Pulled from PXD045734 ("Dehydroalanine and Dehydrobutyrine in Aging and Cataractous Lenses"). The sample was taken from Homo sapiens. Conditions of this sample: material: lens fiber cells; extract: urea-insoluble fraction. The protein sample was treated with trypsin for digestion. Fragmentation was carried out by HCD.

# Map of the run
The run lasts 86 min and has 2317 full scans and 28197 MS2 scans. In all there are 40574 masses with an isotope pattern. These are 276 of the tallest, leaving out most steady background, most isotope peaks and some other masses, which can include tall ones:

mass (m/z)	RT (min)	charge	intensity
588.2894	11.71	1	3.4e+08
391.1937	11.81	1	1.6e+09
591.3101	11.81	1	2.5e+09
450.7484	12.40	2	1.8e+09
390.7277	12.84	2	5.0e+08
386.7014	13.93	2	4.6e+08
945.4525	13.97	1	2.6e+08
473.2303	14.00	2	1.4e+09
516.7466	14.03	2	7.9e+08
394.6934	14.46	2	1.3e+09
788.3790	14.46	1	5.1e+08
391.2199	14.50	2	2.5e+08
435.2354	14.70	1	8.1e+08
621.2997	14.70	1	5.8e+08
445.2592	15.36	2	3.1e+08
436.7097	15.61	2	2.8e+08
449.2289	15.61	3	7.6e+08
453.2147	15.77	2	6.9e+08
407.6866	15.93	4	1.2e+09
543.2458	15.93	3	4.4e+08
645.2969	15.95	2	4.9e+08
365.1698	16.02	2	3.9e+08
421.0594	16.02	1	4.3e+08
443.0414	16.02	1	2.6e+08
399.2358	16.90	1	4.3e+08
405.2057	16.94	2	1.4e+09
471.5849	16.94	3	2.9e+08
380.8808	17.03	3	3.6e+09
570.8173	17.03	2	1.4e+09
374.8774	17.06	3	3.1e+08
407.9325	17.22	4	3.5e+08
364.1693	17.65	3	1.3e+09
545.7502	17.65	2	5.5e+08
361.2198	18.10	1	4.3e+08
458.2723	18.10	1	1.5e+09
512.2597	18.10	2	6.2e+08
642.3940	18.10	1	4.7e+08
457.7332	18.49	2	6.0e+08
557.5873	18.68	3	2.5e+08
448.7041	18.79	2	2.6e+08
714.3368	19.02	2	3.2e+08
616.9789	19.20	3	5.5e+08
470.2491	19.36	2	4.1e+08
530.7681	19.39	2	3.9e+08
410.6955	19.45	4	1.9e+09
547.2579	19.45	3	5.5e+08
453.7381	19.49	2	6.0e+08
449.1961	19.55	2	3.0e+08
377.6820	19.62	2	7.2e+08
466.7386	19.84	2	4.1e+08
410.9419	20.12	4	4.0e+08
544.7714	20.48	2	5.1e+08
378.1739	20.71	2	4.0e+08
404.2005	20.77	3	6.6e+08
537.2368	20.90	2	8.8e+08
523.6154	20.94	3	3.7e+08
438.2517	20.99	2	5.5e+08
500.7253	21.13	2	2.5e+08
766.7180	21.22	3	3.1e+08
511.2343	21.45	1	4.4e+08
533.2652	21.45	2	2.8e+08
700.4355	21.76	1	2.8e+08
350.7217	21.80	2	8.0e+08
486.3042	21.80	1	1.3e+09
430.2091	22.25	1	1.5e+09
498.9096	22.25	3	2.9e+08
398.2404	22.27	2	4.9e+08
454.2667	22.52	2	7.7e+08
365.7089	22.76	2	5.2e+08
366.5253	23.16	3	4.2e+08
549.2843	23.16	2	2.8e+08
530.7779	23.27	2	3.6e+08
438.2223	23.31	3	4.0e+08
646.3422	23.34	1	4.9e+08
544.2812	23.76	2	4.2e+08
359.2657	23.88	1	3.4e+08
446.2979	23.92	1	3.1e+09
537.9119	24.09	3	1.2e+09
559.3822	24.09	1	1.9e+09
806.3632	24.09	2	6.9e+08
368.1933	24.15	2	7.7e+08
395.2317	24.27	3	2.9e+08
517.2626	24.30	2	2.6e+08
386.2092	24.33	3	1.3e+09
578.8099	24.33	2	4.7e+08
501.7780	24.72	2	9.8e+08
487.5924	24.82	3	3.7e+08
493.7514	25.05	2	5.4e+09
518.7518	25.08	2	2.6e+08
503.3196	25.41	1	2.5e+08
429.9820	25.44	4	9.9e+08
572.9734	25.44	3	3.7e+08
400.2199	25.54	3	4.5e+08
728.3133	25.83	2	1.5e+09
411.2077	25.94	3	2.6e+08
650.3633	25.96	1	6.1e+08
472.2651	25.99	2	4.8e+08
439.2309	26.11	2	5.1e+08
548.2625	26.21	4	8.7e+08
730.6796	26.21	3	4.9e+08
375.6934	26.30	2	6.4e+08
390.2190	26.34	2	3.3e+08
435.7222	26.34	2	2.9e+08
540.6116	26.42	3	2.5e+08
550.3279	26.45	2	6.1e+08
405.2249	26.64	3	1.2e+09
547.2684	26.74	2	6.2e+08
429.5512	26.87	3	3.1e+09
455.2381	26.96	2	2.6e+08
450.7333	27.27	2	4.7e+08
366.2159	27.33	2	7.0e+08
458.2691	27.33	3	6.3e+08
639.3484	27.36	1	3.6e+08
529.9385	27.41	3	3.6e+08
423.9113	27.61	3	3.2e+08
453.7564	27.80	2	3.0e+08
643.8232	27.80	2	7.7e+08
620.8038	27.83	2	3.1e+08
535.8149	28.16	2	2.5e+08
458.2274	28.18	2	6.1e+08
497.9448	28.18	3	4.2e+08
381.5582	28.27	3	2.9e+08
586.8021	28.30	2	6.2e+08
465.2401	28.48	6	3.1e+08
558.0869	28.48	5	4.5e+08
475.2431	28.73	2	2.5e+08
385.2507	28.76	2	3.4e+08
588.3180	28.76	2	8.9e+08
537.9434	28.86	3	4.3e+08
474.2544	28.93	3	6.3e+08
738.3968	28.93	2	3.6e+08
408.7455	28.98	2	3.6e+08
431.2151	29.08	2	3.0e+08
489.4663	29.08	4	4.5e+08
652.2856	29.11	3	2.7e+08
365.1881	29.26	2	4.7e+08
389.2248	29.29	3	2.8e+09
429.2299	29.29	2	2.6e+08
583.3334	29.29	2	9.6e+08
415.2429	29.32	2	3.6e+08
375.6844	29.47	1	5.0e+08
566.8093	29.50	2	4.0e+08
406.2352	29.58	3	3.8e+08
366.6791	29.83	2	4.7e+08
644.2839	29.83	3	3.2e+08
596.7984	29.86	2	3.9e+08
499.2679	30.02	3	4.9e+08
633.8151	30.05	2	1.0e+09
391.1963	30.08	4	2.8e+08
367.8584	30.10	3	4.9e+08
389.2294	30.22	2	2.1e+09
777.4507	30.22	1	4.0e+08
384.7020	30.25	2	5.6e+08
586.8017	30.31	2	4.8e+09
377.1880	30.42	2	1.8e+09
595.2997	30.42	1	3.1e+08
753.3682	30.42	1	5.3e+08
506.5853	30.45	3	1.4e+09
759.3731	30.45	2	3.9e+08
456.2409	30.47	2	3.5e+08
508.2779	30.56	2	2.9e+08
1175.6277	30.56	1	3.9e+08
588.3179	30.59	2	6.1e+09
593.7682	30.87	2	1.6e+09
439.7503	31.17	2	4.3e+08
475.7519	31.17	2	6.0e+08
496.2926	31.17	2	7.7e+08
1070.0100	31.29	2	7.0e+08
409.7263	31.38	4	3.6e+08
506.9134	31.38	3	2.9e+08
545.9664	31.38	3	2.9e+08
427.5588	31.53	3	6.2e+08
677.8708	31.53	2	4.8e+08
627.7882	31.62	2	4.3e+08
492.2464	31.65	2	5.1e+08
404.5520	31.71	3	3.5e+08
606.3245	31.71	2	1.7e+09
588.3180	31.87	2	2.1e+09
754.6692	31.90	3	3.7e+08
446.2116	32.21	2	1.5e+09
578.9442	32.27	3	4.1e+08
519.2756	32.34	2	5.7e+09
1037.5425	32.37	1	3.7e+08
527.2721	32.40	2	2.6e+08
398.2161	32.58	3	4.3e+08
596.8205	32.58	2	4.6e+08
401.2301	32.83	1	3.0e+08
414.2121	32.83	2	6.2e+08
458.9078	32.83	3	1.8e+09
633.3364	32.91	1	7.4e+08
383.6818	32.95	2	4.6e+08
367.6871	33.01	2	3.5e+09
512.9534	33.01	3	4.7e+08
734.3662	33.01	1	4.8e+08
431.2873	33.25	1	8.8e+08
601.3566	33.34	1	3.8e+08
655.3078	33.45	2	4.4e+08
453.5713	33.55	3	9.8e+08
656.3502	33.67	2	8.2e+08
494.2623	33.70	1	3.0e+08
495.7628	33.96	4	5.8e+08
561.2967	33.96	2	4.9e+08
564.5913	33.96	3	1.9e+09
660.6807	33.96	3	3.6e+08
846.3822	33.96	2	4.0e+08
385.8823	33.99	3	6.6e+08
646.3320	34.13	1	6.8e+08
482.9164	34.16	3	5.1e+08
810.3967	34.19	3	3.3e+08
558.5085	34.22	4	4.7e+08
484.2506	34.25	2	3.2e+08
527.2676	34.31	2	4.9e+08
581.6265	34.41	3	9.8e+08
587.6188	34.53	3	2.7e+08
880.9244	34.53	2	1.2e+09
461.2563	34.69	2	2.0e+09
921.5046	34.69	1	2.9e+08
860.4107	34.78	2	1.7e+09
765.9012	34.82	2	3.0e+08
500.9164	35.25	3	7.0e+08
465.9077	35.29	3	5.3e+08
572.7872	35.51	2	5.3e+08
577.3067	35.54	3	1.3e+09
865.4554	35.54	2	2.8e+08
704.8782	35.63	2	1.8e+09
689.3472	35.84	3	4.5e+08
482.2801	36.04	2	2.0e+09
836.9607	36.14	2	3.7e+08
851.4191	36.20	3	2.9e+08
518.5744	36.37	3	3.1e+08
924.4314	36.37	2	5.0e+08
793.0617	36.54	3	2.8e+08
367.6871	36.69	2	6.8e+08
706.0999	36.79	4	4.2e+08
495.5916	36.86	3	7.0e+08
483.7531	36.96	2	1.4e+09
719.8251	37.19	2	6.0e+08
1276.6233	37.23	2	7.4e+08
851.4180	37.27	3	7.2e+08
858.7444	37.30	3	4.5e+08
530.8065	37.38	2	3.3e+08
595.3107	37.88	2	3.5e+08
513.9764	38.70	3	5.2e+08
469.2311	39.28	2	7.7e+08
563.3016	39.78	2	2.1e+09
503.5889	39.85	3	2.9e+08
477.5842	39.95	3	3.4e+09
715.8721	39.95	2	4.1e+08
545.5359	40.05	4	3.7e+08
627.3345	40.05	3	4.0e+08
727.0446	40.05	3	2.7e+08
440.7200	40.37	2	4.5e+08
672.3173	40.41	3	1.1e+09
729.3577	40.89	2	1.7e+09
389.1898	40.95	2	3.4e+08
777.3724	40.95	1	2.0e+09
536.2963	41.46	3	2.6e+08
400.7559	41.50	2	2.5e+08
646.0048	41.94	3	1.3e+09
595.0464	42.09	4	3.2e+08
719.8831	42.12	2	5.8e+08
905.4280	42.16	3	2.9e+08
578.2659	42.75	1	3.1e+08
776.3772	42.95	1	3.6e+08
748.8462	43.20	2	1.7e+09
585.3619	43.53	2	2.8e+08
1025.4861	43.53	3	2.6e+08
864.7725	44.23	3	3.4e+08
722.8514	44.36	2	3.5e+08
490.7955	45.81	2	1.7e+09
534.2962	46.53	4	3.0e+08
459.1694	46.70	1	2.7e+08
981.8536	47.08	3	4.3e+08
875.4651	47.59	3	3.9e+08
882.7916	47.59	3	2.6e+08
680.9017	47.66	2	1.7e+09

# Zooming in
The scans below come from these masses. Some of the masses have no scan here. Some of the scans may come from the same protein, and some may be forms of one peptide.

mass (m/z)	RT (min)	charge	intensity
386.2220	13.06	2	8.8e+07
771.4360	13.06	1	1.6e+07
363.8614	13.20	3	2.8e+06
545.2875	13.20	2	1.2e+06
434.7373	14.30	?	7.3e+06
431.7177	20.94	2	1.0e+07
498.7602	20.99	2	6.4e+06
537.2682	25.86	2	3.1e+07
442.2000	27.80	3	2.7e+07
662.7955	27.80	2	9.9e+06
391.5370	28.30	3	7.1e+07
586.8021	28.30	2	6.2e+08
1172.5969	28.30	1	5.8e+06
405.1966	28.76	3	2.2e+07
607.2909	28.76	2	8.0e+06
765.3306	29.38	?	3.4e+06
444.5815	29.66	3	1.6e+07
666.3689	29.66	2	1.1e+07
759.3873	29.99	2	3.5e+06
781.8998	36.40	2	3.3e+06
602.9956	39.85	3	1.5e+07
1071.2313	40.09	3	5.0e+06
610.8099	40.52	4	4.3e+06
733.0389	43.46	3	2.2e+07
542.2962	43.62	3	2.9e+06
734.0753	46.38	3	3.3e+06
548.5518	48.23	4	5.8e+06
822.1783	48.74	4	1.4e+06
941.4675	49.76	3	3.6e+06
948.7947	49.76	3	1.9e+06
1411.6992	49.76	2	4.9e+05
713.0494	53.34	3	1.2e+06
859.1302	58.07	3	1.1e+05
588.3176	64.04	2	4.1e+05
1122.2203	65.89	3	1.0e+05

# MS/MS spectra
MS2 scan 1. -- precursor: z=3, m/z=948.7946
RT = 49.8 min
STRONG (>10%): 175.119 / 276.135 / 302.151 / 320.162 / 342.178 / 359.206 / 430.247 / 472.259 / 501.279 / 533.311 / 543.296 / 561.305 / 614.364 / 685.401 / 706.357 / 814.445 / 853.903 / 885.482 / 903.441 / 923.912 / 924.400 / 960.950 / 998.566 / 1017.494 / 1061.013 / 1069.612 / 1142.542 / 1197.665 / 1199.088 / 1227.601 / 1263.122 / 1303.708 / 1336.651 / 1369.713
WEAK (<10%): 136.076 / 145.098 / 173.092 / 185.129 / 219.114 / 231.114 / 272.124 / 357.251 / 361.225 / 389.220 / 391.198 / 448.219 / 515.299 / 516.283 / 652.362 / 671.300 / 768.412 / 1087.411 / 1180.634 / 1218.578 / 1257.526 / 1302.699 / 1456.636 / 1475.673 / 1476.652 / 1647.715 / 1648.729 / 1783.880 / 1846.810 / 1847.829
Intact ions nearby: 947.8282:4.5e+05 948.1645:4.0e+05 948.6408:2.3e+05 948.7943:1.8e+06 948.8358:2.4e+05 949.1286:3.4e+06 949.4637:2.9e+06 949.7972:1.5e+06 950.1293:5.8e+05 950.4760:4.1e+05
What each peak is:
175.119: y1+
359.206: y3+
430.247: y4+
501.279: y5+
614.364: y6+
685.401: y7+
814.445: y8+
885.482: y9+
998.566: y10+
1069.612: y11+
1197.665: y12+
1369.713: y14+
853.903: y17++
903.441: y18++
960.950: y19++
1017.494: y20++
1061.013: y21++
1142.542: y22++
1199.088: y23++
1227.601: y24++
1263.122: y25++
1336.651: y26++
173.092: b2+
320.162: b3+
391.198: b4+
448.219: b5+
561.305: b6+
1475.673: b14+
1647.715: b16+
1846.810: b18+
342.178: y3-NH3+
1180.634: y12-NH3+
1218.578: y24-H2O++
302.151: b3-H2O+
543.296: b6-H2O+
706.357: b7-H2O+
145.098: a2+
533.311: a6+
185.129: internal AI
219.114: internal FA
272.124: internal DVG
276.135: internal FAG
389.220: internal FAGL
136.076: immonium Y
1648.729: b16+ 13C
Best hit: ATFAGLYSLDVGEEGDQAIAEALAAPSR + a sodium ion in place of a proton (+21.982 Da) (site open)
Certainty: high

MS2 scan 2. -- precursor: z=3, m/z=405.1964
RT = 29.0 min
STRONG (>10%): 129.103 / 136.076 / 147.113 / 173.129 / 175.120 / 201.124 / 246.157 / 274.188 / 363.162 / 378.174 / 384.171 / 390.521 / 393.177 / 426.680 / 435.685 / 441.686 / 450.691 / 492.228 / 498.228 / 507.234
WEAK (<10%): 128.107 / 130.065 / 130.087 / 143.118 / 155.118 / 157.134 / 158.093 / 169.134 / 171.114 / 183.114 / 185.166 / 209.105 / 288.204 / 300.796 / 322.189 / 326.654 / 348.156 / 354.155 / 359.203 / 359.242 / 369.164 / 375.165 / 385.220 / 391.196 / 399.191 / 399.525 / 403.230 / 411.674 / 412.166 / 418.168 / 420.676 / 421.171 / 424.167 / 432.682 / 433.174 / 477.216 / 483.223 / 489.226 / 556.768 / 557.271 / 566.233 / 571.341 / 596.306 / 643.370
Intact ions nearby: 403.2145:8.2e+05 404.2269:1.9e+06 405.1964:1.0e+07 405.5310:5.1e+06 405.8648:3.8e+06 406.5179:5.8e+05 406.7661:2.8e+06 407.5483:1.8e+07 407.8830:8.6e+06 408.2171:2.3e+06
What each peak is:
175.120: y1+
274.188: y2+
403.230: y3+
450.691: y8++
300.796: y8+++
507.234: y9++
556.768: y10++
201.124: b2+
158.093: y1-NH3+
385.220: y3-H2O+
441.686: y8-H2O++
498.228: y9-H2O++
183.114: b2-H2O+
173.129: a2+
399.191: p-H2O+++
399.525: p-NH3+++
143.118: internal GI-CO
171.114: internal GI
557.271: y10++ 13C
Best hit: TVLDSGISEVR, carrying a calcium ion in place of two protons (+37.947 Da) at an undetermined site
Certainty: high

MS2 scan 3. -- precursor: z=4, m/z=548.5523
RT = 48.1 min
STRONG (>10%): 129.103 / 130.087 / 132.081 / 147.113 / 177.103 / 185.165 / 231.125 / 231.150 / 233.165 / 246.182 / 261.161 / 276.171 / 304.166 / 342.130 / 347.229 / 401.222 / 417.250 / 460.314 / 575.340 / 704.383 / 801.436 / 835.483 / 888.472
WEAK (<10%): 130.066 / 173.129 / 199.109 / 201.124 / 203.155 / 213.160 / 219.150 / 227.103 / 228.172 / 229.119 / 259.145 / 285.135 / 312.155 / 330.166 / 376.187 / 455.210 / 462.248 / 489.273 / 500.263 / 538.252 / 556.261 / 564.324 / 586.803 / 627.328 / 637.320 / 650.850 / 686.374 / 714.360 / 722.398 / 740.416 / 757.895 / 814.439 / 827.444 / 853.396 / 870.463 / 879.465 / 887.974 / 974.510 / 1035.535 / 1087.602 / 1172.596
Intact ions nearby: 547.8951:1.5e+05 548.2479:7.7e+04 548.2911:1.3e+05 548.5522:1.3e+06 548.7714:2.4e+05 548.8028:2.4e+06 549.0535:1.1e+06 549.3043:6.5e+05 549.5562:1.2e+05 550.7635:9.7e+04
What each peak is:
147.113: y1+
246.182: y2+
347.229: y3+
460.314: y4+
575.340: y5+
704.383: y6+
801.436: y7+
401.222: y7++
888.472: y8+
1035.535: y9+
1172.596: y10+
586.803: y10++
650.850: y11++
757.895: y13++
814.439: y14++
887.974: y15++
304.166: b2+
417.250: b3+
564.324: b4+
129.103: y1-H2O+
130.087: y1-NH3+
228.172: y2-H2O+
686.374: y6-H2O+
870.463: y8-H2O+
879.465: y15-NH3++
177.103: a1+
276.171: a2+
173.129: internal TV-CO
185.165: internal VI-CO
199.109: internal PE-CO
201.124: internal TV
213.160: internal VI
227.103: internal PE
229.119: internal LD
233.165: internal IF-CO
261.161: internal IF
285.135: internal HF
312.155: internal DLT-H2O
330.166: internal DLT
342.130: internal PED
376.187: internal FLD
489.273: internal IFLD
500.263: internal KHFS
556.261: internal PEDLT
Best hit: (+57.02)-FVIFLDVKHFSPEDLTVK
Certainty: moderate

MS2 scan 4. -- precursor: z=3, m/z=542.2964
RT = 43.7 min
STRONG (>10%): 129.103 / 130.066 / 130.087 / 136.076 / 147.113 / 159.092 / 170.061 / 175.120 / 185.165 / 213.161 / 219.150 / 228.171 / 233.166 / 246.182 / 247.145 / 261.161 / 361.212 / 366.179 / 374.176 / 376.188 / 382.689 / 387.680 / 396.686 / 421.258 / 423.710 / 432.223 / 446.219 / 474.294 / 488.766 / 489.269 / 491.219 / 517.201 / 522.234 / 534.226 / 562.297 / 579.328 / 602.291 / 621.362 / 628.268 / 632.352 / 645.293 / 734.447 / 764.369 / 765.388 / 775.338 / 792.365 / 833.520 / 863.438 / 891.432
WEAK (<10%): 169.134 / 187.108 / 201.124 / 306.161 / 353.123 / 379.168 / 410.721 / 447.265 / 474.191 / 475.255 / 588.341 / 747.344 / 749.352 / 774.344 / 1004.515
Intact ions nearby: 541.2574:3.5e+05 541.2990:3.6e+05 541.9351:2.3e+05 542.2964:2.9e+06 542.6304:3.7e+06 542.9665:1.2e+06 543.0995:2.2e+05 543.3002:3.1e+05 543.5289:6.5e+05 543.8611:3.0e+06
What each peak is:
147.113: y1+
246.182: y2+
361.212: y3+
474.294: y4+
621.362: y5+
734.447: y6+
833.520: y7+
517.201: b4+
645.293: b5+
792.365: b6+
396.686: b6++
891.432: b7+
446.219: b7++
1004.515: b8+
129.103: y1-H2O+
130.087: y1-NH3+
228.171: y2-H2O+
628.268: b5-NH3+
775.338: b6-NH3+
387.680: b6-H2O++
374.176: a3+
764.369: a6+
863.438: a7+
185.165: internal VI-CO
213.161: internal VI
219.150: internal FV-CO
233.166: internal IF-CO
247.145: internal FV
261.161: internal IF
376.188: internal FLD
475.255: internal FLDV
489.269: internal IFLD
Best hit: (+43.01)-SDRDKFVIFLDVK
Certainty: moderate
Other contenders: SDRDK(+43.01)FVIFLDVK - very low

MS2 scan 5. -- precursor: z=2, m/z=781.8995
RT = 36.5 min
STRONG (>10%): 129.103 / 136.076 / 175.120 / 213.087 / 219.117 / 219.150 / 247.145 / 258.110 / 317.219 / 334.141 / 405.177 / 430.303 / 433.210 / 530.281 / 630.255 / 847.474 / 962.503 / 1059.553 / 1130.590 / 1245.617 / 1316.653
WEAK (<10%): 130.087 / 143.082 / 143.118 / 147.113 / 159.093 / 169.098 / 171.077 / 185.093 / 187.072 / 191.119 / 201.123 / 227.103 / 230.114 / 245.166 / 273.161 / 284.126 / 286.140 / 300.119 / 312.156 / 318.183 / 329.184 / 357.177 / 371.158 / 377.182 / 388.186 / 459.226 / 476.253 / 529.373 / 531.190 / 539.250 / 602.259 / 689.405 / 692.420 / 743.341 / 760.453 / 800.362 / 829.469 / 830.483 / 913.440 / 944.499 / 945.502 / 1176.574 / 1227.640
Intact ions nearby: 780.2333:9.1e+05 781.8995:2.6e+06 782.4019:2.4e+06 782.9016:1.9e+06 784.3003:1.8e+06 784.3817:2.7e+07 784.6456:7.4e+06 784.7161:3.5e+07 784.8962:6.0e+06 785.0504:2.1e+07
What each peak is:
147.113: y1+
317.219: y3+
430.303: y4+
529.373: y5+
689.405: y6+
847.474: y8+
962.503: y9+
1059.553: y10+
530.281: y10++
1130.590: y11+
1245.617: y12+
1316.653: y13+
247.145: b2+
318.183: b3+
433.210: b4+
129.103: y1-H2O+
130.087: y1-NH3+
829.469: y8-H2O+
944.499: y9-H2O+
219.150: a2+
169.098: internal AP
185.093: internal PD-CO
187.072: internal AN(+0.98)
213.087: internal PD
258.110: internal AN(+0.98)A
284.126: internal N(+0.98)AP
300.119: internal PDS
334.141: internal FAN(+0.98)
371.158: internal APDS
405.177: internal FAN(+0.98)A
531.190: internal PDSAC(+57.02)
630.255: internal PDSAC(+57.02)V
945.502: y9-H2O+ 13C
Best hit: VFAN(+0.98)APDSAC(+57.02)VIGLK
Certainty: very high

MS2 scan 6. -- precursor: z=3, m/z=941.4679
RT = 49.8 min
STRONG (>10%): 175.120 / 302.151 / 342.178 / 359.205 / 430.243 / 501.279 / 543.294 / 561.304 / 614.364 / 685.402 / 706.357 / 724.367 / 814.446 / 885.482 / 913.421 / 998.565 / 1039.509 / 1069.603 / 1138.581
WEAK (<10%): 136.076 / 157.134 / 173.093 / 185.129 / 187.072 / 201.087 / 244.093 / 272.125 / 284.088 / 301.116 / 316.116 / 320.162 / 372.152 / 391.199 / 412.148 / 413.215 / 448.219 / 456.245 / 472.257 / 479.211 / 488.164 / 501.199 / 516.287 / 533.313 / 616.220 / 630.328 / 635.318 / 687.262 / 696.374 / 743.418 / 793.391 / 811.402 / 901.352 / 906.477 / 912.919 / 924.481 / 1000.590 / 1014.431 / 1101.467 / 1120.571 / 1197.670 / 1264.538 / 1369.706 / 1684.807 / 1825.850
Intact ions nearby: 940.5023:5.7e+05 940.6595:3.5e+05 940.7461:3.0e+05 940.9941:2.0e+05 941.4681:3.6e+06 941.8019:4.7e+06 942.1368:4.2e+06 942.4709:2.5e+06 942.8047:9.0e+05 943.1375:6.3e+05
Compared with scan 1, this peptide measures about 21.98 Da lighter. Recurring here: scan 1's y6+, y7+, y8+, y9+, y10+, y11+, y12+ and y14+.
What each peak is:
175.120: y1+
359.205: y3+
430.243: y4+
501.279: y5+
614.364: y6+
685.402: y7+
814.446: y8+
885.482: y9+
998.565: y10+
1069.603: y11+
1197.670: y12+
1369.706: y14+
1684.807: y17+
173.093: b2+
320.162: b3+
391.199: b4+
448.219: b5+
561.304: b6+
724.367: b7+
811.402: b8+
924.481: b9+
1039.509: b10+
1138.581: b11+
342.178: y3-NH3+
413.215: y4-NH3+
302.151: b3-H2O+
543.294: b6-H2O+
706.357: b7-H2O+
793.391: b8-H2O+
906.477: b9-H2O+
1120.571: b11-H2O+
533.313: a6+
696.374: a7+
157.134: internal AI-CO
185.129: internal AI
187.072: internal GE
201.087: internal AE
244.093: internal DQ
272.125: internal DVG
301.116: internal GDQ
316.116: internal GEE
372.152: internal GDQA
136.076: immonium Y
Best hit: ATFAGLYSLDVGEEGDQAIAEALAAPSR
Certainty: very high

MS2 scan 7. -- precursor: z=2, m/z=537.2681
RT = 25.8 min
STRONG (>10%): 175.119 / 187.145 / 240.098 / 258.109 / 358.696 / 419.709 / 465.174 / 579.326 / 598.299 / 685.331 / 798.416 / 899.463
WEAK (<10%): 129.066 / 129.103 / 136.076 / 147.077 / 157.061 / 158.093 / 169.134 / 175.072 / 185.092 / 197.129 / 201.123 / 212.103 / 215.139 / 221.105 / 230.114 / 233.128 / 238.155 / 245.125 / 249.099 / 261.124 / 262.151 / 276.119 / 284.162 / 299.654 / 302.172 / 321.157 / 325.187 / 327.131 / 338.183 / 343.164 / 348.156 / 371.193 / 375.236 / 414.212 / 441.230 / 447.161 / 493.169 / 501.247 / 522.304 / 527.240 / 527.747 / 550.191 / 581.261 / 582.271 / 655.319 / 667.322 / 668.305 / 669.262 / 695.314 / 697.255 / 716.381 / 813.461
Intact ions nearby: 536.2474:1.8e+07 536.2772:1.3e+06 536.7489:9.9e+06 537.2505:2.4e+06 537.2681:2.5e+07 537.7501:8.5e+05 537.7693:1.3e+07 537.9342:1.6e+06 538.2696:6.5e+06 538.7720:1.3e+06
What each peak is:
175.119: y1+
338.183: y2+
501.247: y3+
598.299: y4+
299.654: y4++
685.331: y5+
798.416: y6+
899.463: y7+
175.072: b2+
276.119: b3+
158.093: y1-NH3+
321.157: y2-NH3+
667.322: y5-H2O+
668.305: y5-NH3+
441.230: y7-H2O++
157.061: b2-H2O+
258.109: b3-H2O+
371.193: b4-H2O+
147.077: a2+
185.092: internal SP
187.145: internal TI-CO
197.129: internal TI-H2O
201.123: internal IS
215.139: internal TI
233.128: internal PY-CO
261.124: internal PY
284.162: internal STI-H2O
302.172: internal STI
348.156: internal SPY
136.076: immonium Y
Best hit: SSTISPYYR
Certainty: very high

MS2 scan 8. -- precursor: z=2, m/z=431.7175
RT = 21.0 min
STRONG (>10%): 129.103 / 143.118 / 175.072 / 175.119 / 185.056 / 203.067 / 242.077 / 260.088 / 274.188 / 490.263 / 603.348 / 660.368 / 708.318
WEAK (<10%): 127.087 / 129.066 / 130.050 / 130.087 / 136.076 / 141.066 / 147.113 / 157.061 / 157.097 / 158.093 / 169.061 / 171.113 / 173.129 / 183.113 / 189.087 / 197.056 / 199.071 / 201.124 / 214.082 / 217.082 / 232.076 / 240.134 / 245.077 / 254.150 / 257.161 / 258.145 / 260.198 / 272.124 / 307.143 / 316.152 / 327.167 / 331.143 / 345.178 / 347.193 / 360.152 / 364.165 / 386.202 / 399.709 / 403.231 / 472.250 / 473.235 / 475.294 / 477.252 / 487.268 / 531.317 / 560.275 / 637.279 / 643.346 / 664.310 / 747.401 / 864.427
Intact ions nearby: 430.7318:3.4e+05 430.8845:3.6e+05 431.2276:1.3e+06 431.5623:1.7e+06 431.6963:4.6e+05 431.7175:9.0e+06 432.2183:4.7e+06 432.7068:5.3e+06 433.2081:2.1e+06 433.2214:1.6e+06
Against scan 2, the neutral mass is about 351.15 Da lighter. Recurring here: that scan's y1+, y2+ and y3+.
What each peak is:
175.119: y1+
274.188: y2+
403.231: y3+
490.263: y4+
603.348: y5+
660.368: y6+
747.401: y7+
203.067: b2+
260.088: b3+
158.093: y1-NH3+
257.161: y2-NH3+
386.202: y3-NH3+
472.250: y4-H2O+
473.235: y4-NH3+
643.346: y6-NH3+
185.056: b2-H2O+
242.077: b3-H2O+
175.072: a2+
143.118: internal GI-CO
171.113: internal GI
173.129: internal IS-CO
183.113: internal IS-H2O
189.087: internal SE-CO
199.071: internal SE-H2O
201.124: internal IS
217.082: internal SE
240.134: internal SGI-H2O
258.145: internal SGI
316.152: internal SEV
345.178: internal SGIS
Best hit: DSGISEVR
Certainty: very high

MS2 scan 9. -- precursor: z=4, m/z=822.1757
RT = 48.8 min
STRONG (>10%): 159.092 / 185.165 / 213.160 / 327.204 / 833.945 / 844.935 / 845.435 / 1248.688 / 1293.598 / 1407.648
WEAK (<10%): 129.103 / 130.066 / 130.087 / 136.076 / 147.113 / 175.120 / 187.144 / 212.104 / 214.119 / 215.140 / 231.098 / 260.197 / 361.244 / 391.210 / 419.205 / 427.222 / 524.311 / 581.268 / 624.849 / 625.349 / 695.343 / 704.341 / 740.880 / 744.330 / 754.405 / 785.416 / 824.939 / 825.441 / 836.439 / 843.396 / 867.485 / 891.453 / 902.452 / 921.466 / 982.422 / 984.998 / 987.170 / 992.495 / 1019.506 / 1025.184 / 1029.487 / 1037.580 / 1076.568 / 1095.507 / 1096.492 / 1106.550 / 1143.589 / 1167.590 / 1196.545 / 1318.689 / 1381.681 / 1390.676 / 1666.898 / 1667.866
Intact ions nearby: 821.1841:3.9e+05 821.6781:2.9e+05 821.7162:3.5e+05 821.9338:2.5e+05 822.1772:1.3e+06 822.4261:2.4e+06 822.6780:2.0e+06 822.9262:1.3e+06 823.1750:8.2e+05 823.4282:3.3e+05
What each peak is:
147.113: y1+
260.197: y2+
361.244: y3+
524.311: y4+
754.405: y6+
867.485: y7+
1037.580: y9+
1248.688: y11+
624.849: y11++
785.416: y14++
1666.898: y15+
833.945: y15++
891.453: y16++
987.170: y26+++
1025.184: y27+++
213.160: b2+
327.204: b3+
1076.568: b10+
1318.689: b12+
1019.506: b18++
1381.681: b25++
129.103: y1-H2O+
130.087: y1-NH3+
824.939: y15-H2O++
825.441: y15-NH3++
185.165: a2+
187.144: internal TL-CO
212.104: internal NP
214.119: internal VN
215.140: internal TL
231.098: internal TE
419.205: internal PPSH
136.076: immonium Y
159.092: immonium W
625.349: y11++ 13C
Best hit: IVNPTLDSLTLEWDPPSHPNGILTEYTLK with a sodium ion in place of a proton (+21.982 Da) (unlocalised)
Certainty: high

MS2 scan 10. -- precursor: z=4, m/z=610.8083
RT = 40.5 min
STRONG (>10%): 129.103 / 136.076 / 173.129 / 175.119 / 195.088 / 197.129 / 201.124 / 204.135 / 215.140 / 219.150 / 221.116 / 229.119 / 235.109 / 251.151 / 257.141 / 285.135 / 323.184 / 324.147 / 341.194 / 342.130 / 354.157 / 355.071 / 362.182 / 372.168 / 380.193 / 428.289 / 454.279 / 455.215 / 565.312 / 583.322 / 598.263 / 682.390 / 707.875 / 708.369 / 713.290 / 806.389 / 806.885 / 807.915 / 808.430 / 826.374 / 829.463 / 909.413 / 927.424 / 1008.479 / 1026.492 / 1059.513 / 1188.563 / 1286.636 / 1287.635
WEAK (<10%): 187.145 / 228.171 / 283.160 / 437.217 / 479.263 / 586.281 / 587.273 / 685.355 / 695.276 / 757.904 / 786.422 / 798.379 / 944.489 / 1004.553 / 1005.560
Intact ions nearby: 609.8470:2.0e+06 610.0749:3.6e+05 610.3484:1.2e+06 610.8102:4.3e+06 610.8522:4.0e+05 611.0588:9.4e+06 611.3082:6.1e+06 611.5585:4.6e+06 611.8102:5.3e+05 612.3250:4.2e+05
What each peak is:
204.135: y2+
341.194: y3+
454.279: y4+
583.322: y5+
682.390: y6+
829.463: y7+
944.489: y8+
1059.513: y9+
1286.636: y11+
707.875: y12++
285.135: b2+
372.168: b3+
598.263: b5+
713.290: b6+
826.374: b7+
927.424: b8+
1026.492: b9+
806.389: b14++
129.103: y1-H2O+
323.184: y3-H2O+
565.312: y5-H2O+
283.160: y5-H2O++
354.157: b3-H2O+
695.276: b6-H2O+
909.413: b8-H2O+
1008.479: b9-H2O+
257.141: a2+
798.379: a7+
173.129: internal TV-CO
187.145: internal LT-CO
195.088: internal HG
197.129: internal LT-H2O
201.124: internal TV
215.140: internal LT
228.171: internal VK
229.119: internal DL
235.109: internal FS
251.151: internal IH
342.130: internal PED
362.182: internal EIH-H2O
380.193: internal EIH
428.289: internal TVKV
437.217: internal EIHG
455.215: internal PEDL
479.263: internal VEIH
806.885: b14++ 13C
1287.635: y11+ 13C
Best hit: HFSPEDLTVKVQDDFVEIHGK
Certainty: very high

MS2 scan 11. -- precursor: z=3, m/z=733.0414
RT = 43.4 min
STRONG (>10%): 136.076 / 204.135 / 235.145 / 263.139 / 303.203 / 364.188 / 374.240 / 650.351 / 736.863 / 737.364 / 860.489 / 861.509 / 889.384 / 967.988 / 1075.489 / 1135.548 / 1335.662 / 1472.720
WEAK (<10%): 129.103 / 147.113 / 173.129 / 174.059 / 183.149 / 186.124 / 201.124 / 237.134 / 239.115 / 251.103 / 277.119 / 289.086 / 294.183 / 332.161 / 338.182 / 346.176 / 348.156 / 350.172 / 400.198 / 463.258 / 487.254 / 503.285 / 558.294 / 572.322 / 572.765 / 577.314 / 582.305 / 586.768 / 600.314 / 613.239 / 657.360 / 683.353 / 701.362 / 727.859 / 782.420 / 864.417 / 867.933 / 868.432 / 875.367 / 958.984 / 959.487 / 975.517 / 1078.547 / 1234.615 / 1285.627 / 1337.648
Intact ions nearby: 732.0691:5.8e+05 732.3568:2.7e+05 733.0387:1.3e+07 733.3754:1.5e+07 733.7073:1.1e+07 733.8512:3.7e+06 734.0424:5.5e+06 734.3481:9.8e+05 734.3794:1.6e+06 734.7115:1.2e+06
What each peak is:
147.113: y1+
204.135: y2+
303.203: y3+
374.240: y4+
503.285: y5+
650.351: y6+
860.489: y8+
975.517: y9+
1135.548: y10+
1234.615: y11+
1335.662: y12+
1472.720: y13+
736.863: y13++
867.933: y15++
967.988: y17++
263.139: b2+
350.172: b3+
463.258: b4+
129.103: y1-H2O+
186.124: y2-H2O+
727.859: y13-H2O++
958.984: y17-H2O++
332.161: b3-H2O+
235.145: a2+
173.129: internal SI-CO
201.124: internal SI
237.134: internal VH
239.115: internal HT
251.103: internal YS
277.119: internal FE
338.182: internal VHT
346.176: internal YSI-H2O
348.156: internal FEA
364.188: internal YSI
400.198: internal YVH
487.254: internal PLFE
558.294: internal PLFEA
657.360: internal PLFEAV
136.076: immonium Y
737.364: y13++ 13C
868.432: y15++ 13C
959.487: y17-H2O++ 13C
Best hit: VYSIYVHTVC(+57.02)DPLFEAVGK
Certainty: very high

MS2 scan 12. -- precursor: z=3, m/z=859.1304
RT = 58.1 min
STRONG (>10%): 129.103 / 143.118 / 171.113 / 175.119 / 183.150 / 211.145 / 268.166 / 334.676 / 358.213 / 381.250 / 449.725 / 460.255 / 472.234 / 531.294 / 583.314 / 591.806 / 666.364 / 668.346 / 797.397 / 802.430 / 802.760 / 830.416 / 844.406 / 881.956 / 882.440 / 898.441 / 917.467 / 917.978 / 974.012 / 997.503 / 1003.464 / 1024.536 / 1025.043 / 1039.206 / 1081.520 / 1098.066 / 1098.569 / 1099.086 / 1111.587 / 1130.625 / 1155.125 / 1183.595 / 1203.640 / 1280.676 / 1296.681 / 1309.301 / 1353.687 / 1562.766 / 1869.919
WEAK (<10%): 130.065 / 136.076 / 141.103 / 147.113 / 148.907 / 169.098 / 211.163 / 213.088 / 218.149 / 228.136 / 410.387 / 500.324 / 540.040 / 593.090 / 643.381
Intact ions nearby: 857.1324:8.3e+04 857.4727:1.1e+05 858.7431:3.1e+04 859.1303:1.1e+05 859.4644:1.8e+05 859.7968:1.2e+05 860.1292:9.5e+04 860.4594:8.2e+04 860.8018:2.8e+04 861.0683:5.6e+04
What each peak is:
147.113: y1+
218.149: y2+
460.255: y4+
531.294: y5+
668.346: y6+
334.676: y6++
797.397: y7+
898.441: y8+
449.725: y8++
997.503: y9+
1562.766: y14+
881.956: y16++
917.467: y17++
974.012: y18++
1024.536: y19++
1098.066: y20++
802.430: y22+++
171.113: b2+
268.166: b3+
381.250: b4+
129.103: y1-H2O+
143.118: a2+
358.213: internal PLF
643.381: internal PLFTLA
802.760: y22+++ 13C
1025.043: y19++ 13C
1098.569: y20++ 13C
Best hit: VAPLFTLASITTDIIVTEHANQAK with a sodium ion in place of a proton (+21.982 Da) (unlocalised)
Certainty: high

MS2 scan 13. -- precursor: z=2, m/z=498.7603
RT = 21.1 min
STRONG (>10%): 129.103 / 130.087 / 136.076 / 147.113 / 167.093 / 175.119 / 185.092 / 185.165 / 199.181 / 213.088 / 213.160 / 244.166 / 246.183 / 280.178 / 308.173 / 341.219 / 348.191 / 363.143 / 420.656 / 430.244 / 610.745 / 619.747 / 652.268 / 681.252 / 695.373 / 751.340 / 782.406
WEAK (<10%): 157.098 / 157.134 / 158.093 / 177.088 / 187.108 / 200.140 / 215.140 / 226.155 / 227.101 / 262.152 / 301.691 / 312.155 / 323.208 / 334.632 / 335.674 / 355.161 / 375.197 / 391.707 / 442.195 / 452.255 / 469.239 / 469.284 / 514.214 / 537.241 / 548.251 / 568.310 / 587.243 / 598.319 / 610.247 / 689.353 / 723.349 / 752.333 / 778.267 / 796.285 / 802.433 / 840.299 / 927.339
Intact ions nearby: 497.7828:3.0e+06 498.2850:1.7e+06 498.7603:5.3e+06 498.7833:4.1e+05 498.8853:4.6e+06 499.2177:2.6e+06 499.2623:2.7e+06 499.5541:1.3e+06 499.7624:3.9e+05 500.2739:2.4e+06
What each peak is:
147.113: y1+
246.183: y2+
689.353: y6+
802.433: y7+
308.173: b2+
537.241: b4+
652.268: b5+
751.340: b6+
129.103: y1-H2O+
130.087: y1-NH3+
167.093: a1+
280.178: a2+
723.349: a6+
Best hit: H(+57.02)LNDDVVK
Certainty: low
Other contenders: (+57.02)-HLNDDVVK - low

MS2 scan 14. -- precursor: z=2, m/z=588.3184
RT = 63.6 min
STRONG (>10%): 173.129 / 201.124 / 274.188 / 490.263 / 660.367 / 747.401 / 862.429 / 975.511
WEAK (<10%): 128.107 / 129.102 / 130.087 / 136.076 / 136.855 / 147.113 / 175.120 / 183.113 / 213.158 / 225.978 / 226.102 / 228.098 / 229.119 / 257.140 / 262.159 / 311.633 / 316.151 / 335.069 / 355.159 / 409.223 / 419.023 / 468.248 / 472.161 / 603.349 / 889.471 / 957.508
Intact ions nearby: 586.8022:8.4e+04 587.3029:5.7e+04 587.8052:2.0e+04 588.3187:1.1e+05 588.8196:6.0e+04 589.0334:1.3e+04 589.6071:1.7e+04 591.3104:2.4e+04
Against scan 2, the neutral mass is about 37.95 Da lighter. Recurring here: scan 2's b2+, y1+ and y2+.
What each peak is:
175.120: y1+
274.188: y2+
490.263: y4+
603.349: y5+
660.367: y6+
747.401: y7+
862.429: y8+
975.511: y9+
201.124: b2+
957.508: y9-H2O+
183.113: b2-H2O+
173.129: a2+
213.158: internal VL
229.119: internal LD
316.151: internal LDS
Best hit: TVLDSGISEVR
Certainty: very high

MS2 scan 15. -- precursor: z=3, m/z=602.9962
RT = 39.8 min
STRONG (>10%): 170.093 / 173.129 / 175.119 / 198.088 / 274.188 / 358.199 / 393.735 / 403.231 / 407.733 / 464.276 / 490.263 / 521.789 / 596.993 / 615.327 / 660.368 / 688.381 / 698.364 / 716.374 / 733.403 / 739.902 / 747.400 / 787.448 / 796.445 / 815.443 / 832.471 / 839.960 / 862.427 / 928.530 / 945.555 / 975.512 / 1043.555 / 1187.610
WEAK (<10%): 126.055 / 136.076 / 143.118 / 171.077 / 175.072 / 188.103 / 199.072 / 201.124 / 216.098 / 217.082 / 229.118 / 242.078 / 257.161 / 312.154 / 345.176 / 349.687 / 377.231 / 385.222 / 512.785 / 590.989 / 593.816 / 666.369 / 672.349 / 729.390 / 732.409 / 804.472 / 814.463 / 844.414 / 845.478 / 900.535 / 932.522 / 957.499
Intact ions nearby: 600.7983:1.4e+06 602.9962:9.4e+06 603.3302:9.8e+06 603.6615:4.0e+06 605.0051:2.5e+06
Relative to scan 14, the neutral mass is about 631.34 Da heavier. Shared peaks include scan 14's y1+, y2+, y4+, y6+, y7+, y8+ and y9+. Moved by the same mass: that scan's b2+ to 832.471 (b7+ here).
What each peak is:
175.119: y1+
274.188: y2+
403.231: y3+
490.263: y4+
660.368: y6+
747.400: y7+
862.427: y8+
975.512: y9+
666.369: y12++
739.902: y13++
796.445: y14++
839.960: y15++
216.098: b2+
733.403: b6+
832.471: b7+
945.555: b8+
257.161: y2-NH3+
385.222: y3-H2O+
729.390: y7-H2O+
844.414: y8-H2O+
957.499: y9-H2O+
198.088: b2-H2O+
199.072: b2-NH3+
312.154: b3-NH3+
615.327: b5-NH3+
716.374: b6-NH3+
358.199: b6-H2O++
814.463: b7-H2O+
815.443: b7-NH3+
407.733: b7-H2O++
928.530: b8-NH3+
464.276: b8-H2O++
1043.555: b9-NH3+
521.789: b9-H2O++
1187.610: b11-NH3+
593.816: b11-H2O++
188.103: a2+
804.472: a7+
596.993: p-H2O+++
173.129: internal SL-CO
201.124: internal SL
217.082: internal SE
229.118: internal LD
345.176: internal SGIS
Best hit: QSLFRTVLDSGISEVR
Certainty: very high

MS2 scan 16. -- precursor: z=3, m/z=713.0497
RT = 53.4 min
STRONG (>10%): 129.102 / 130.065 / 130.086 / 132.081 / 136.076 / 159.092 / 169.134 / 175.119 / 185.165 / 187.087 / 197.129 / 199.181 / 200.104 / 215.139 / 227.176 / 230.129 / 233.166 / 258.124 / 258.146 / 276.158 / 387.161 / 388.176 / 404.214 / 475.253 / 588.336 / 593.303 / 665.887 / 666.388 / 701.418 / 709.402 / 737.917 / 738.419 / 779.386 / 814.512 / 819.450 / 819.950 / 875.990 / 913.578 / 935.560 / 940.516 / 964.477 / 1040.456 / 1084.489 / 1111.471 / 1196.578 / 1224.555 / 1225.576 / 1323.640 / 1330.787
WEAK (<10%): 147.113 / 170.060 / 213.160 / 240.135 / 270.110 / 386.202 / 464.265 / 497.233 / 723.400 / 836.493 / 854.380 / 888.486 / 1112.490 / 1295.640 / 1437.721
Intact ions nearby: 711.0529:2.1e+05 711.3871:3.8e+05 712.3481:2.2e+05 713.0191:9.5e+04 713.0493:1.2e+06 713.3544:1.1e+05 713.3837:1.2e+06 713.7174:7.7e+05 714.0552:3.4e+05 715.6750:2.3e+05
What each peak is: nothing assigned
Best hit: unidentified

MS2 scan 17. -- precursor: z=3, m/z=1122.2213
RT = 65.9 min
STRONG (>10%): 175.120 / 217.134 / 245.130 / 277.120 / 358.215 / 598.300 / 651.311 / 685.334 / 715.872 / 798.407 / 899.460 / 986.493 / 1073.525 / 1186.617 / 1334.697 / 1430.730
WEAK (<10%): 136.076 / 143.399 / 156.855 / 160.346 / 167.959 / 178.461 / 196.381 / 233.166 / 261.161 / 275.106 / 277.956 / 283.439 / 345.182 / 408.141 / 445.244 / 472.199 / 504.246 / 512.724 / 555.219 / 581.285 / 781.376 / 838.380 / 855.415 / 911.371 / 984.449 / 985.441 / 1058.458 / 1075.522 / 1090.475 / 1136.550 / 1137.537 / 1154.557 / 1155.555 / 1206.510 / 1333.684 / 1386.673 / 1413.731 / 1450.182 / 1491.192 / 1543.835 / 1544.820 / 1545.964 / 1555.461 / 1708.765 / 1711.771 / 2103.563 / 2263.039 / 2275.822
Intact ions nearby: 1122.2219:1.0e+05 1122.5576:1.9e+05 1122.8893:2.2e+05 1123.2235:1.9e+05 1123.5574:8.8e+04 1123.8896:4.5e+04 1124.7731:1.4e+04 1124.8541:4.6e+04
Compared with scan 7, the neutral mass is about 2291.12 Da heavier. Recurring here: that scan's y1+, y4+, y5+, y6+ and y7+.
What each peak is:
175.120: y1+
598.300: y4+
685.334: y5+
798.407: y6+
899.460: y7+
986.493: y8+
1073.525: y9+
1186.617: y10+
1333.684: y11+
1430.730: y12+
715.872: y12++
1543.835: y13+
261.161: b2+
504.246: b4+
651.311: b5+
855.415: b7+
984.449: b8+
1154.557: b10+
1708.765: b14+
1413.731: y12-NH3+
838.380: b7-NH3+
1136.550: b10-H2O+
1137.537: b10-NH3+
233.166: a2+
217.134: internal PF-CO
245.130: internal PF
277.120: internal FE
358.215: internal LPF
408.141: internal EYD
445.244: internal PFLS
136.076: immonium Y
1155.555: b10+ 13C
Best hit: LFDQFFGEGLFEYDLLPFLSSTISPYYR
Certainty: very high

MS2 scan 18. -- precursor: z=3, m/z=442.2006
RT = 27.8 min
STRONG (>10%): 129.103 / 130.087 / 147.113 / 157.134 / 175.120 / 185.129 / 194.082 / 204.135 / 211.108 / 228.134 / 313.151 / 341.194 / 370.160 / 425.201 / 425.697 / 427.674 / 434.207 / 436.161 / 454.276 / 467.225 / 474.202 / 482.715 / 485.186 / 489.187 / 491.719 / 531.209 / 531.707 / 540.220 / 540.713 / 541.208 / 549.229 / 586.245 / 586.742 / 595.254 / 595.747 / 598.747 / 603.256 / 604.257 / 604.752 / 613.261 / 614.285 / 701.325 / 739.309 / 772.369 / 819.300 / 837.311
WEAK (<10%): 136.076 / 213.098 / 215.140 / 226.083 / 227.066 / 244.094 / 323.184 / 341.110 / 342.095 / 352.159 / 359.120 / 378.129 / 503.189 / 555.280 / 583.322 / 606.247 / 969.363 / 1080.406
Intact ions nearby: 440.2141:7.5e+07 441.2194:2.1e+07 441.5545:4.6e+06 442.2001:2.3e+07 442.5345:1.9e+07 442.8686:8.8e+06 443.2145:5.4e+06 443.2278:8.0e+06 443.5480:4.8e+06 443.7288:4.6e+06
Compared with scan 10, this peptide measures about 1115.62 Da lighter. The peaks in common include that scan's y2+, y3+ and y4+.
What each peak is:
147.113: y1+
204.135: y2+
341.194: y3+
454.276: y4+
434.207: y7++
491.719: y8++
549.229: y9++
613.261: y10++
228.134: b2+
129.103: y1-H2O+
130.087: y1-NH3+
323.184: y3-H2O+
603.256: y5-H2O+
352.159: y6-NH3++
425.201: y7-H2O++
425.697: y7-NH3++
482.715: y8-H2O++
540.220: y9-H2O++
540.713: y9-NH3++
604.257: y10-H2O++
604.752: y10-NH3++
211.108: b2-NH3+
244.094: internal QD
359.120: internal QDD
378.129: internal DDF
Best hit: VQDDFVEIHGK and a calcium ion in place of two protons (+37.947 Da), position not fixed by the fragments
Certainty: high

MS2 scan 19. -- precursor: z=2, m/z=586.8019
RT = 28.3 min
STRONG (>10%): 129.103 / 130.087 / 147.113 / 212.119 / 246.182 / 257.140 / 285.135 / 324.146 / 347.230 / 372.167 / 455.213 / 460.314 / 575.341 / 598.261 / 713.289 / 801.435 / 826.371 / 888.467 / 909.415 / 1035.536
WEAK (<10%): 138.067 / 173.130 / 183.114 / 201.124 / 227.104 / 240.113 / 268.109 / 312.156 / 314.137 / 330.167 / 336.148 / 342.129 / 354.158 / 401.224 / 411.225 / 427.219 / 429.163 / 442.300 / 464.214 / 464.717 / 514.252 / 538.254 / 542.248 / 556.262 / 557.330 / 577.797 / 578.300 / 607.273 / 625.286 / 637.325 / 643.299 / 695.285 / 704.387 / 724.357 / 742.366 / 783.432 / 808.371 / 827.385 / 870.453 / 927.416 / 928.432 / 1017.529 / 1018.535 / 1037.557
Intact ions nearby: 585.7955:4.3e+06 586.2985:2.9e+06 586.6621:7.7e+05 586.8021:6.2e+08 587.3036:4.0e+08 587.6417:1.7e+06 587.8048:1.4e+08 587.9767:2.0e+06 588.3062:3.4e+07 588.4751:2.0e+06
Compared with scan 10, this peptide measures about 1267.61 Da lighter. Shared peaks include that scan's b2+, b3+, b5+, b6+, b7+ and b8+.
What each peak is:
147.113: y1+
246.182: y2+
347.230: y3+
460.314: y4+
575.341: y5+
704.387: y6+
801.435: y7+
401.224: y7++
888.467: y8+
1035.536: y9+
285.135: b2+
372.167: b3+
598.261: b5+
713.289: b6+
826.371: b7+
927.416: b8+
464.214: b8++
129.103: y1-H2O+
130.087: y1-NH3+
442.300: y4-H2O+
557.330: y5-H2O+
783.432: y7-H2O+
870.453: y8-H2O+
1017.529: y9-H2O+
354.158: b3-H2O+
695.285: b6-H2O+
808.371: b7-H2O+
909.415: b8-H2O+
455.213: b8-H2O++
257.140: a2+
577.797: p-H2O++
173.130: internal TV-CO
183.114: internal TV-H2O
201.124: internal TV
227.104: internal PE
312.156: internal DLT-H2O
314.137: internal SPE
330.167: internal DLT
342.129: internal PED
429.163: internal SPED
556.262: internal PEDLT
578.300: p-H2O++ 13C
Best hit: HFSPEDLTVK
Certainty: very high

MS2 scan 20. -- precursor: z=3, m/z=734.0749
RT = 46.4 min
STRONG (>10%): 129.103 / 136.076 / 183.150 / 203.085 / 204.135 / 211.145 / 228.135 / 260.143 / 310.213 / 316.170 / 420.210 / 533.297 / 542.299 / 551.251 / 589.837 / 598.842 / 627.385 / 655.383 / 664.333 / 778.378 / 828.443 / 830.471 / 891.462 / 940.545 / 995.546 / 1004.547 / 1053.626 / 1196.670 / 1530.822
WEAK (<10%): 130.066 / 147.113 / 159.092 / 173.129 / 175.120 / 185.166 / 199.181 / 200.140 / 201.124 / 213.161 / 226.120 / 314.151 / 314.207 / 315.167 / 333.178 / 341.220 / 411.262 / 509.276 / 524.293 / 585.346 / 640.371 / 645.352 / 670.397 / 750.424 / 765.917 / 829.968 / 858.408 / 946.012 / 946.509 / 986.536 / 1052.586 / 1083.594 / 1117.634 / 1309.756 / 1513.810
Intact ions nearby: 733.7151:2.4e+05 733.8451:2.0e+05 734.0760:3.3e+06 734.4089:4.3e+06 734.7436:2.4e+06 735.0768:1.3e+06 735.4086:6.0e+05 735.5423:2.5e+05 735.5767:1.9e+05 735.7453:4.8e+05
What each peak is:
147.113: y1+
204.135: y2+
333.178: y3+
420.210: y4+
551.251: y5+
664.333: y6+
778.378: y7+
891.462: y8+
1004.547: y9+
1117.634: y10+
1530.822: y15+
765.917: y15++
829.968: y16++
946.012: y18++
995.546: y19++
211.145: b2+
310.213: b3+
411.262: b4+
542.299: b5+
670.397: b6+
1083.594: b11+
1196.670: b12+
598.842: b12++
1309.756: b13+
655.383: b13++
129.103: y1-H2O+
315.167: y3-H2O+
986.536: y9-H2O+
1513.810: y15-NH3+
524.293: b5-H2O+
750.424: b7-NH3+
533.297: b11-H2O++
589.837: b12-H2O++
183.150: a2+
173.129: internal VT-CO
185.166: internal LV-CO
200.140: internal IN-CO
201.124: internal VT
213.161: internal LV
228.135: internal IN
260.143: internal MK
314.207: internal LVT
341.220: internal IIN
830.471: y16++ 13C
946.509: y18++ 13C
Best hit: PLVTMKPGTGTLIINIMSEGK
Certainty: very high

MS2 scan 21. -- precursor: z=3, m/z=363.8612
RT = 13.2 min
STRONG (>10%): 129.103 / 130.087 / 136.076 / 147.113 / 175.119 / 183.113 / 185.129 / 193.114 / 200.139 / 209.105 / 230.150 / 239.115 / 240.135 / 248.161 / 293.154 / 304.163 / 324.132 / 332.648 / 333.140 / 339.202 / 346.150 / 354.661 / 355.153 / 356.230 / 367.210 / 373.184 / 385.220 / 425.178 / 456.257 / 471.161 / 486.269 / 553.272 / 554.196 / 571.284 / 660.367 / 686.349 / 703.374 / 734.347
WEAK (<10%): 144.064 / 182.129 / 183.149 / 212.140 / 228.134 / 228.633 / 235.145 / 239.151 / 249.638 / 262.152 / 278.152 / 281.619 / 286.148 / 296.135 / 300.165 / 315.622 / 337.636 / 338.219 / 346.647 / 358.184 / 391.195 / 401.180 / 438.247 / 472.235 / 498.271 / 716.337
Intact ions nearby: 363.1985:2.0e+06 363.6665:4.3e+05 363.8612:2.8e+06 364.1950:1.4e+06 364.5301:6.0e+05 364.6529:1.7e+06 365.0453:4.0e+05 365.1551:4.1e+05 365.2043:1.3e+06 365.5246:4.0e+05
What each peak is:
147.113: y1+
248.161: y2+
385.220: y3+
193.114: y3++
456.257: y4+
228.633: y4++
571.284: y5+
286.148: y5++
734.347: y6+
356.230: b3+
472.235: b8++
129.103: y1-H2O+
130.087: y1-NH3+
230.150: y2-H2O+
367.210: y3-H2O+
438.247: y4-H2O+
553.272: y5-H2O+
716.337: y6-H2O+
239.151: b2-H2O+
240.135: b2-NH3+
338.219: b3-H2O+
339.202: b3-NH3+
358.184: p-NH3+++
324.132: internal DAH
425.178: internal DAHT
136.076: immonium Y
Best hit: KQVYDAHTK
Certainty: very high

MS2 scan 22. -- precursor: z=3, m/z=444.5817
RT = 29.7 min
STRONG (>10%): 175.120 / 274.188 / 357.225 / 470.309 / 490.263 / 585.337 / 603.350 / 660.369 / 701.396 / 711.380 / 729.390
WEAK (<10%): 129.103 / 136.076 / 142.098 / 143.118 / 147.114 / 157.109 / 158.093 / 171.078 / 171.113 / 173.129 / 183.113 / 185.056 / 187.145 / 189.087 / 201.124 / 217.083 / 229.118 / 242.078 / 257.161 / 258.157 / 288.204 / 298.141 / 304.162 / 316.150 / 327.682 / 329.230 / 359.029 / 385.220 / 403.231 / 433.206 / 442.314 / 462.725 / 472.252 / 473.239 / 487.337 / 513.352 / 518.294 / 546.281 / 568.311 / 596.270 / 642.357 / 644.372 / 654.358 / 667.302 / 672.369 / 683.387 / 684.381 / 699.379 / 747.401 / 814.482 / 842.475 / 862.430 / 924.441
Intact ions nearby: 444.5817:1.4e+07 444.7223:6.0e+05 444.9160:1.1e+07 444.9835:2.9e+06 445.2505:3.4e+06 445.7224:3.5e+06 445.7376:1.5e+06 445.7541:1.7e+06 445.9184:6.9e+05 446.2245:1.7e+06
Against scan 14, the neutral mass is about 156.10 Da heavier. The peaks in common include that scan's y1+, y2+, y4+, y5+, y6+, y7+ and y8+. Moved by the same mass: scan 14's b2+ to 357.225 (b3+ here).
What each peak is:
175.120: y1+
274.188: y2+
403.231: y3+
490.263: y4+
603.350: y5+
660.369: y6+
747.401: y7+
862.430: y8+
258.157: b2+
357.225: b3+
470.309: b4+
585.337: b5+
672.369: b6+
729.390: b7+
842.475: b8+
157.109: y1-H2O+
158.093: y1-NH3+
257.161: y2-NH3+
385.220: y3-H2O+
472.252: y4-H2O+
473.239: y4-NH3+
642.357: y6-H2O+
568.311: b5-NH3+
654.358: b6-H2O+
327.682: b6-H2O++
711.380: b7-H2O+
329.230: a3+
442.314: a4+
644.372: a6+
701.396: a7+
814.482: a8+
143.118: internal GI-CO
171.113: internal GI
173.129: internal TV-CO
183.113: internal TV-H2O
189.087: internal SE-CO
201.124: internal TV
217.083: internal SE
229.118: internal LD
298.141: internal LDS-H2O
316.150: internal LDS
Best hit: RTVLDSGISEVR
Certainty: very high

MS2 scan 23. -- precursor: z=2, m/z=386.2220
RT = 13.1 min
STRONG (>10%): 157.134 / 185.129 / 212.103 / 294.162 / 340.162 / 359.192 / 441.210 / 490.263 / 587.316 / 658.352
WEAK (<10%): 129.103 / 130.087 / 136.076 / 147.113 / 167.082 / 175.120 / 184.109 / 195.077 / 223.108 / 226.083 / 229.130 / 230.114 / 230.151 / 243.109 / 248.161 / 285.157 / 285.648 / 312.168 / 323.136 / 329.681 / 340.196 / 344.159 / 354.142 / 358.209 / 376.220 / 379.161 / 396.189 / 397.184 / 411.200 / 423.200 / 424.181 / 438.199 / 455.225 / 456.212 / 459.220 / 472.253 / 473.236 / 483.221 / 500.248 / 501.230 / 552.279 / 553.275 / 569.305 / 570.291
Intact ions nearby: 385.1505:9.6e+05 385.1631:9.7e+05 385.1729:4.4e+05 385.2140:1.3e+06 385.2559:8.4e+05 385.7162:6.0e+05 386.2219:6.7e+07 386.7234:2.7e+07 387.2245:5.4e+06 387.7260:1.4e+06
What each peak is:
147.113: y1+
248.161: y2+
376.220: y3+
490.263: y4+
587.316: y5+
294.162: y5++
658.352: y6+
329.681: y6++
185.129: b2+
129.103: y1-H2O+
130.087: y1-NH3+
230.151: y2-H2O+
358.209: y3-H2O+
359.192: y3-NH3+
472.253: y4-H2O+
473.236: y4-NH3+
569.305: y5-H2O+
570.291: y5-NH3+
285.157: y5-H2O++
285.648: y5-NH3++
157.134: a2+
184.109: internal PN-CO
212.103: internal PN
230.114: internal QT
243.109: internal NQ
340.162: internal PNQ
344.159: internal NQT
411.200: internal APNQ
441.210: internal PNQT
Best hit: LAPNQTK
Certainty: very high

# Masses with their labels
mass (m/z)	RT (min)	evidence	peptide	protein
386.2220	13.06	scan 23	LAPNQTK	EPB41
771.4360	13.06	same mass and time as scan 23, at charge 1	LAPNQTK	EPB41
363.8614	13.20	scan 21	KQVYDAHTK	CAV1
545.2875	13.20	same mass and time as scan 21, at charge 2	KQVYDAHTK	CAV1
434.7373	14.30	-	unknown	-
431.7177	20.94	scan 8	DSGISEVR	CRYAA
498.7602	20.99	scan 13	H(+57.02)LNDDVVK (site uncertain)	CAV1
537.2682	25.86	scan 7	SSTISPYYR	CRYAA
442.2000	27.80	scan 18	VQDDFVEIHGK plus a calcium ion in place of two protons (+37.947 Da), site not determined	CRYAA
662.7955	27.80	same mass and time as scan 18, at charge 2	VQDDFVEIHGK and a calcium ion in place of two protons (+37.947 Da), position not fixed by the fragments	CRYAA
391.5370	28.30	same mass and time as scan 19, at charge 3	HFSPEDLTVK	CRYAA
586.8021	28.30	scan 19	HFSPEDLTVK	CRYAA
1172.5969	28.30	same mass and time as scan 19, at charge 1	HFSPEDLTVK	CRYAA
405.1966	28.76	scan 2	TVLDSGISEVR and a calcium ion in place of two protons (+37.947 Da), position not fixed by the fragments	CRYAA
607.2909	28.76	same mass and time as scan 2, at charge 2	TVLDSGISEVR + a calcium ion in place of two protons (+37.947 Da) (site open)	CRYAA
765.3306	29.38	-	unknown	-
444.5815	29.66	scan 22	RTVLDSGISEVR	CRYAA
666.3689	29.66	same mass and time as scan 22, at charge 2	RTVLDSGISEVR	CRYAA
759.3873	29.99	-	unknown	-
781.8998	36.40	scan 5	VFAN(+0.98)APDSAC(+57.02)VIGLK	PFKL
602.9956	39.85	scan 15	QSLFRTVLDSGISEVR	CRYAA
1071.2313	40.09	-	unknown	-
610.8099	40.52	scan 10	HFSPEDLTVKVQDDFVEIHGK	CRYAA
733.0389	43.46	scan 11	VYSIYVHTVC(+57.02)DPLFEAVGK	CAV1
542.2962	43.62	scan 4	(+43.01)-SDRDKFVIFLDVK (site uncertain)	CRYAA
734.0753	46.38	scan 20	PLVTMKPGTGTLIINIMSEGK	NRCAM
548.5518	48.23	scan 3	(+57.02)-FVIFLDVKHFSPEDLTVK (uncertain)	CRYAA, if the peptide is right
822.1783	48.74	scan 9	IVNPTLDSLTLEWDPPSHPNGILTEYTLK + a sodium ion in place of a proton (+21.982 Da) (site open)	NRCAM
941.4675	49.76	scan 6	ATFAGLYSLDVGEEGDQAIAEALAAPSR	GSS
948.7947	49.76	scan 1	ATFAGLYSLDVGEEGDQAIAEALAAPSR and a sodium ion in place of a proton (+21.982 Da), position not fixed by the fragments	GSS
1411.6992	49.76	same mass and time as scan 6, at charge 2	ATFAGLYSLDVGEEGDQAIAEALAAPSR	GSS
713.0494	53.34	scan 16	unknown	-
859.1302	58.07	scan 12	VAPLFTLASITTDIIVTEHANQAK and a sodium ion in place of a proton (+21.982 Da), position not fixed by the fragments	CERK
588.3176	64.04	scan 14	TVLDSGISEVR	CRYAA
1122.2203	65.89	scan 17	LFDQFFGEGLFEYDLLPFLSSTISPYYR	CRYAA

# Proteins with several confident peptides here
- Scans 2, 4, 7, 8, 10, 14, 15, 17, 18, 19 and 22: 10 peptides of Alpha-crystallin A chain (CRYAA, P02489). These scans cover residues 22-99 of its 173 residues. Scan 3 may belong here too.
- Scans 9 and 20: 2 peptides of Neuronal cell adhesion molecule (NRCAM, Q92823). These scans cover residues 93-113 and 960-988 of its 1304 residues.
- Scans 11, 13 and 21: 3 peptides of Caveolin-1 (CAV1, Q03135). These scans cover residues 39-47, 58-65 and 147-165 of its 178 residues.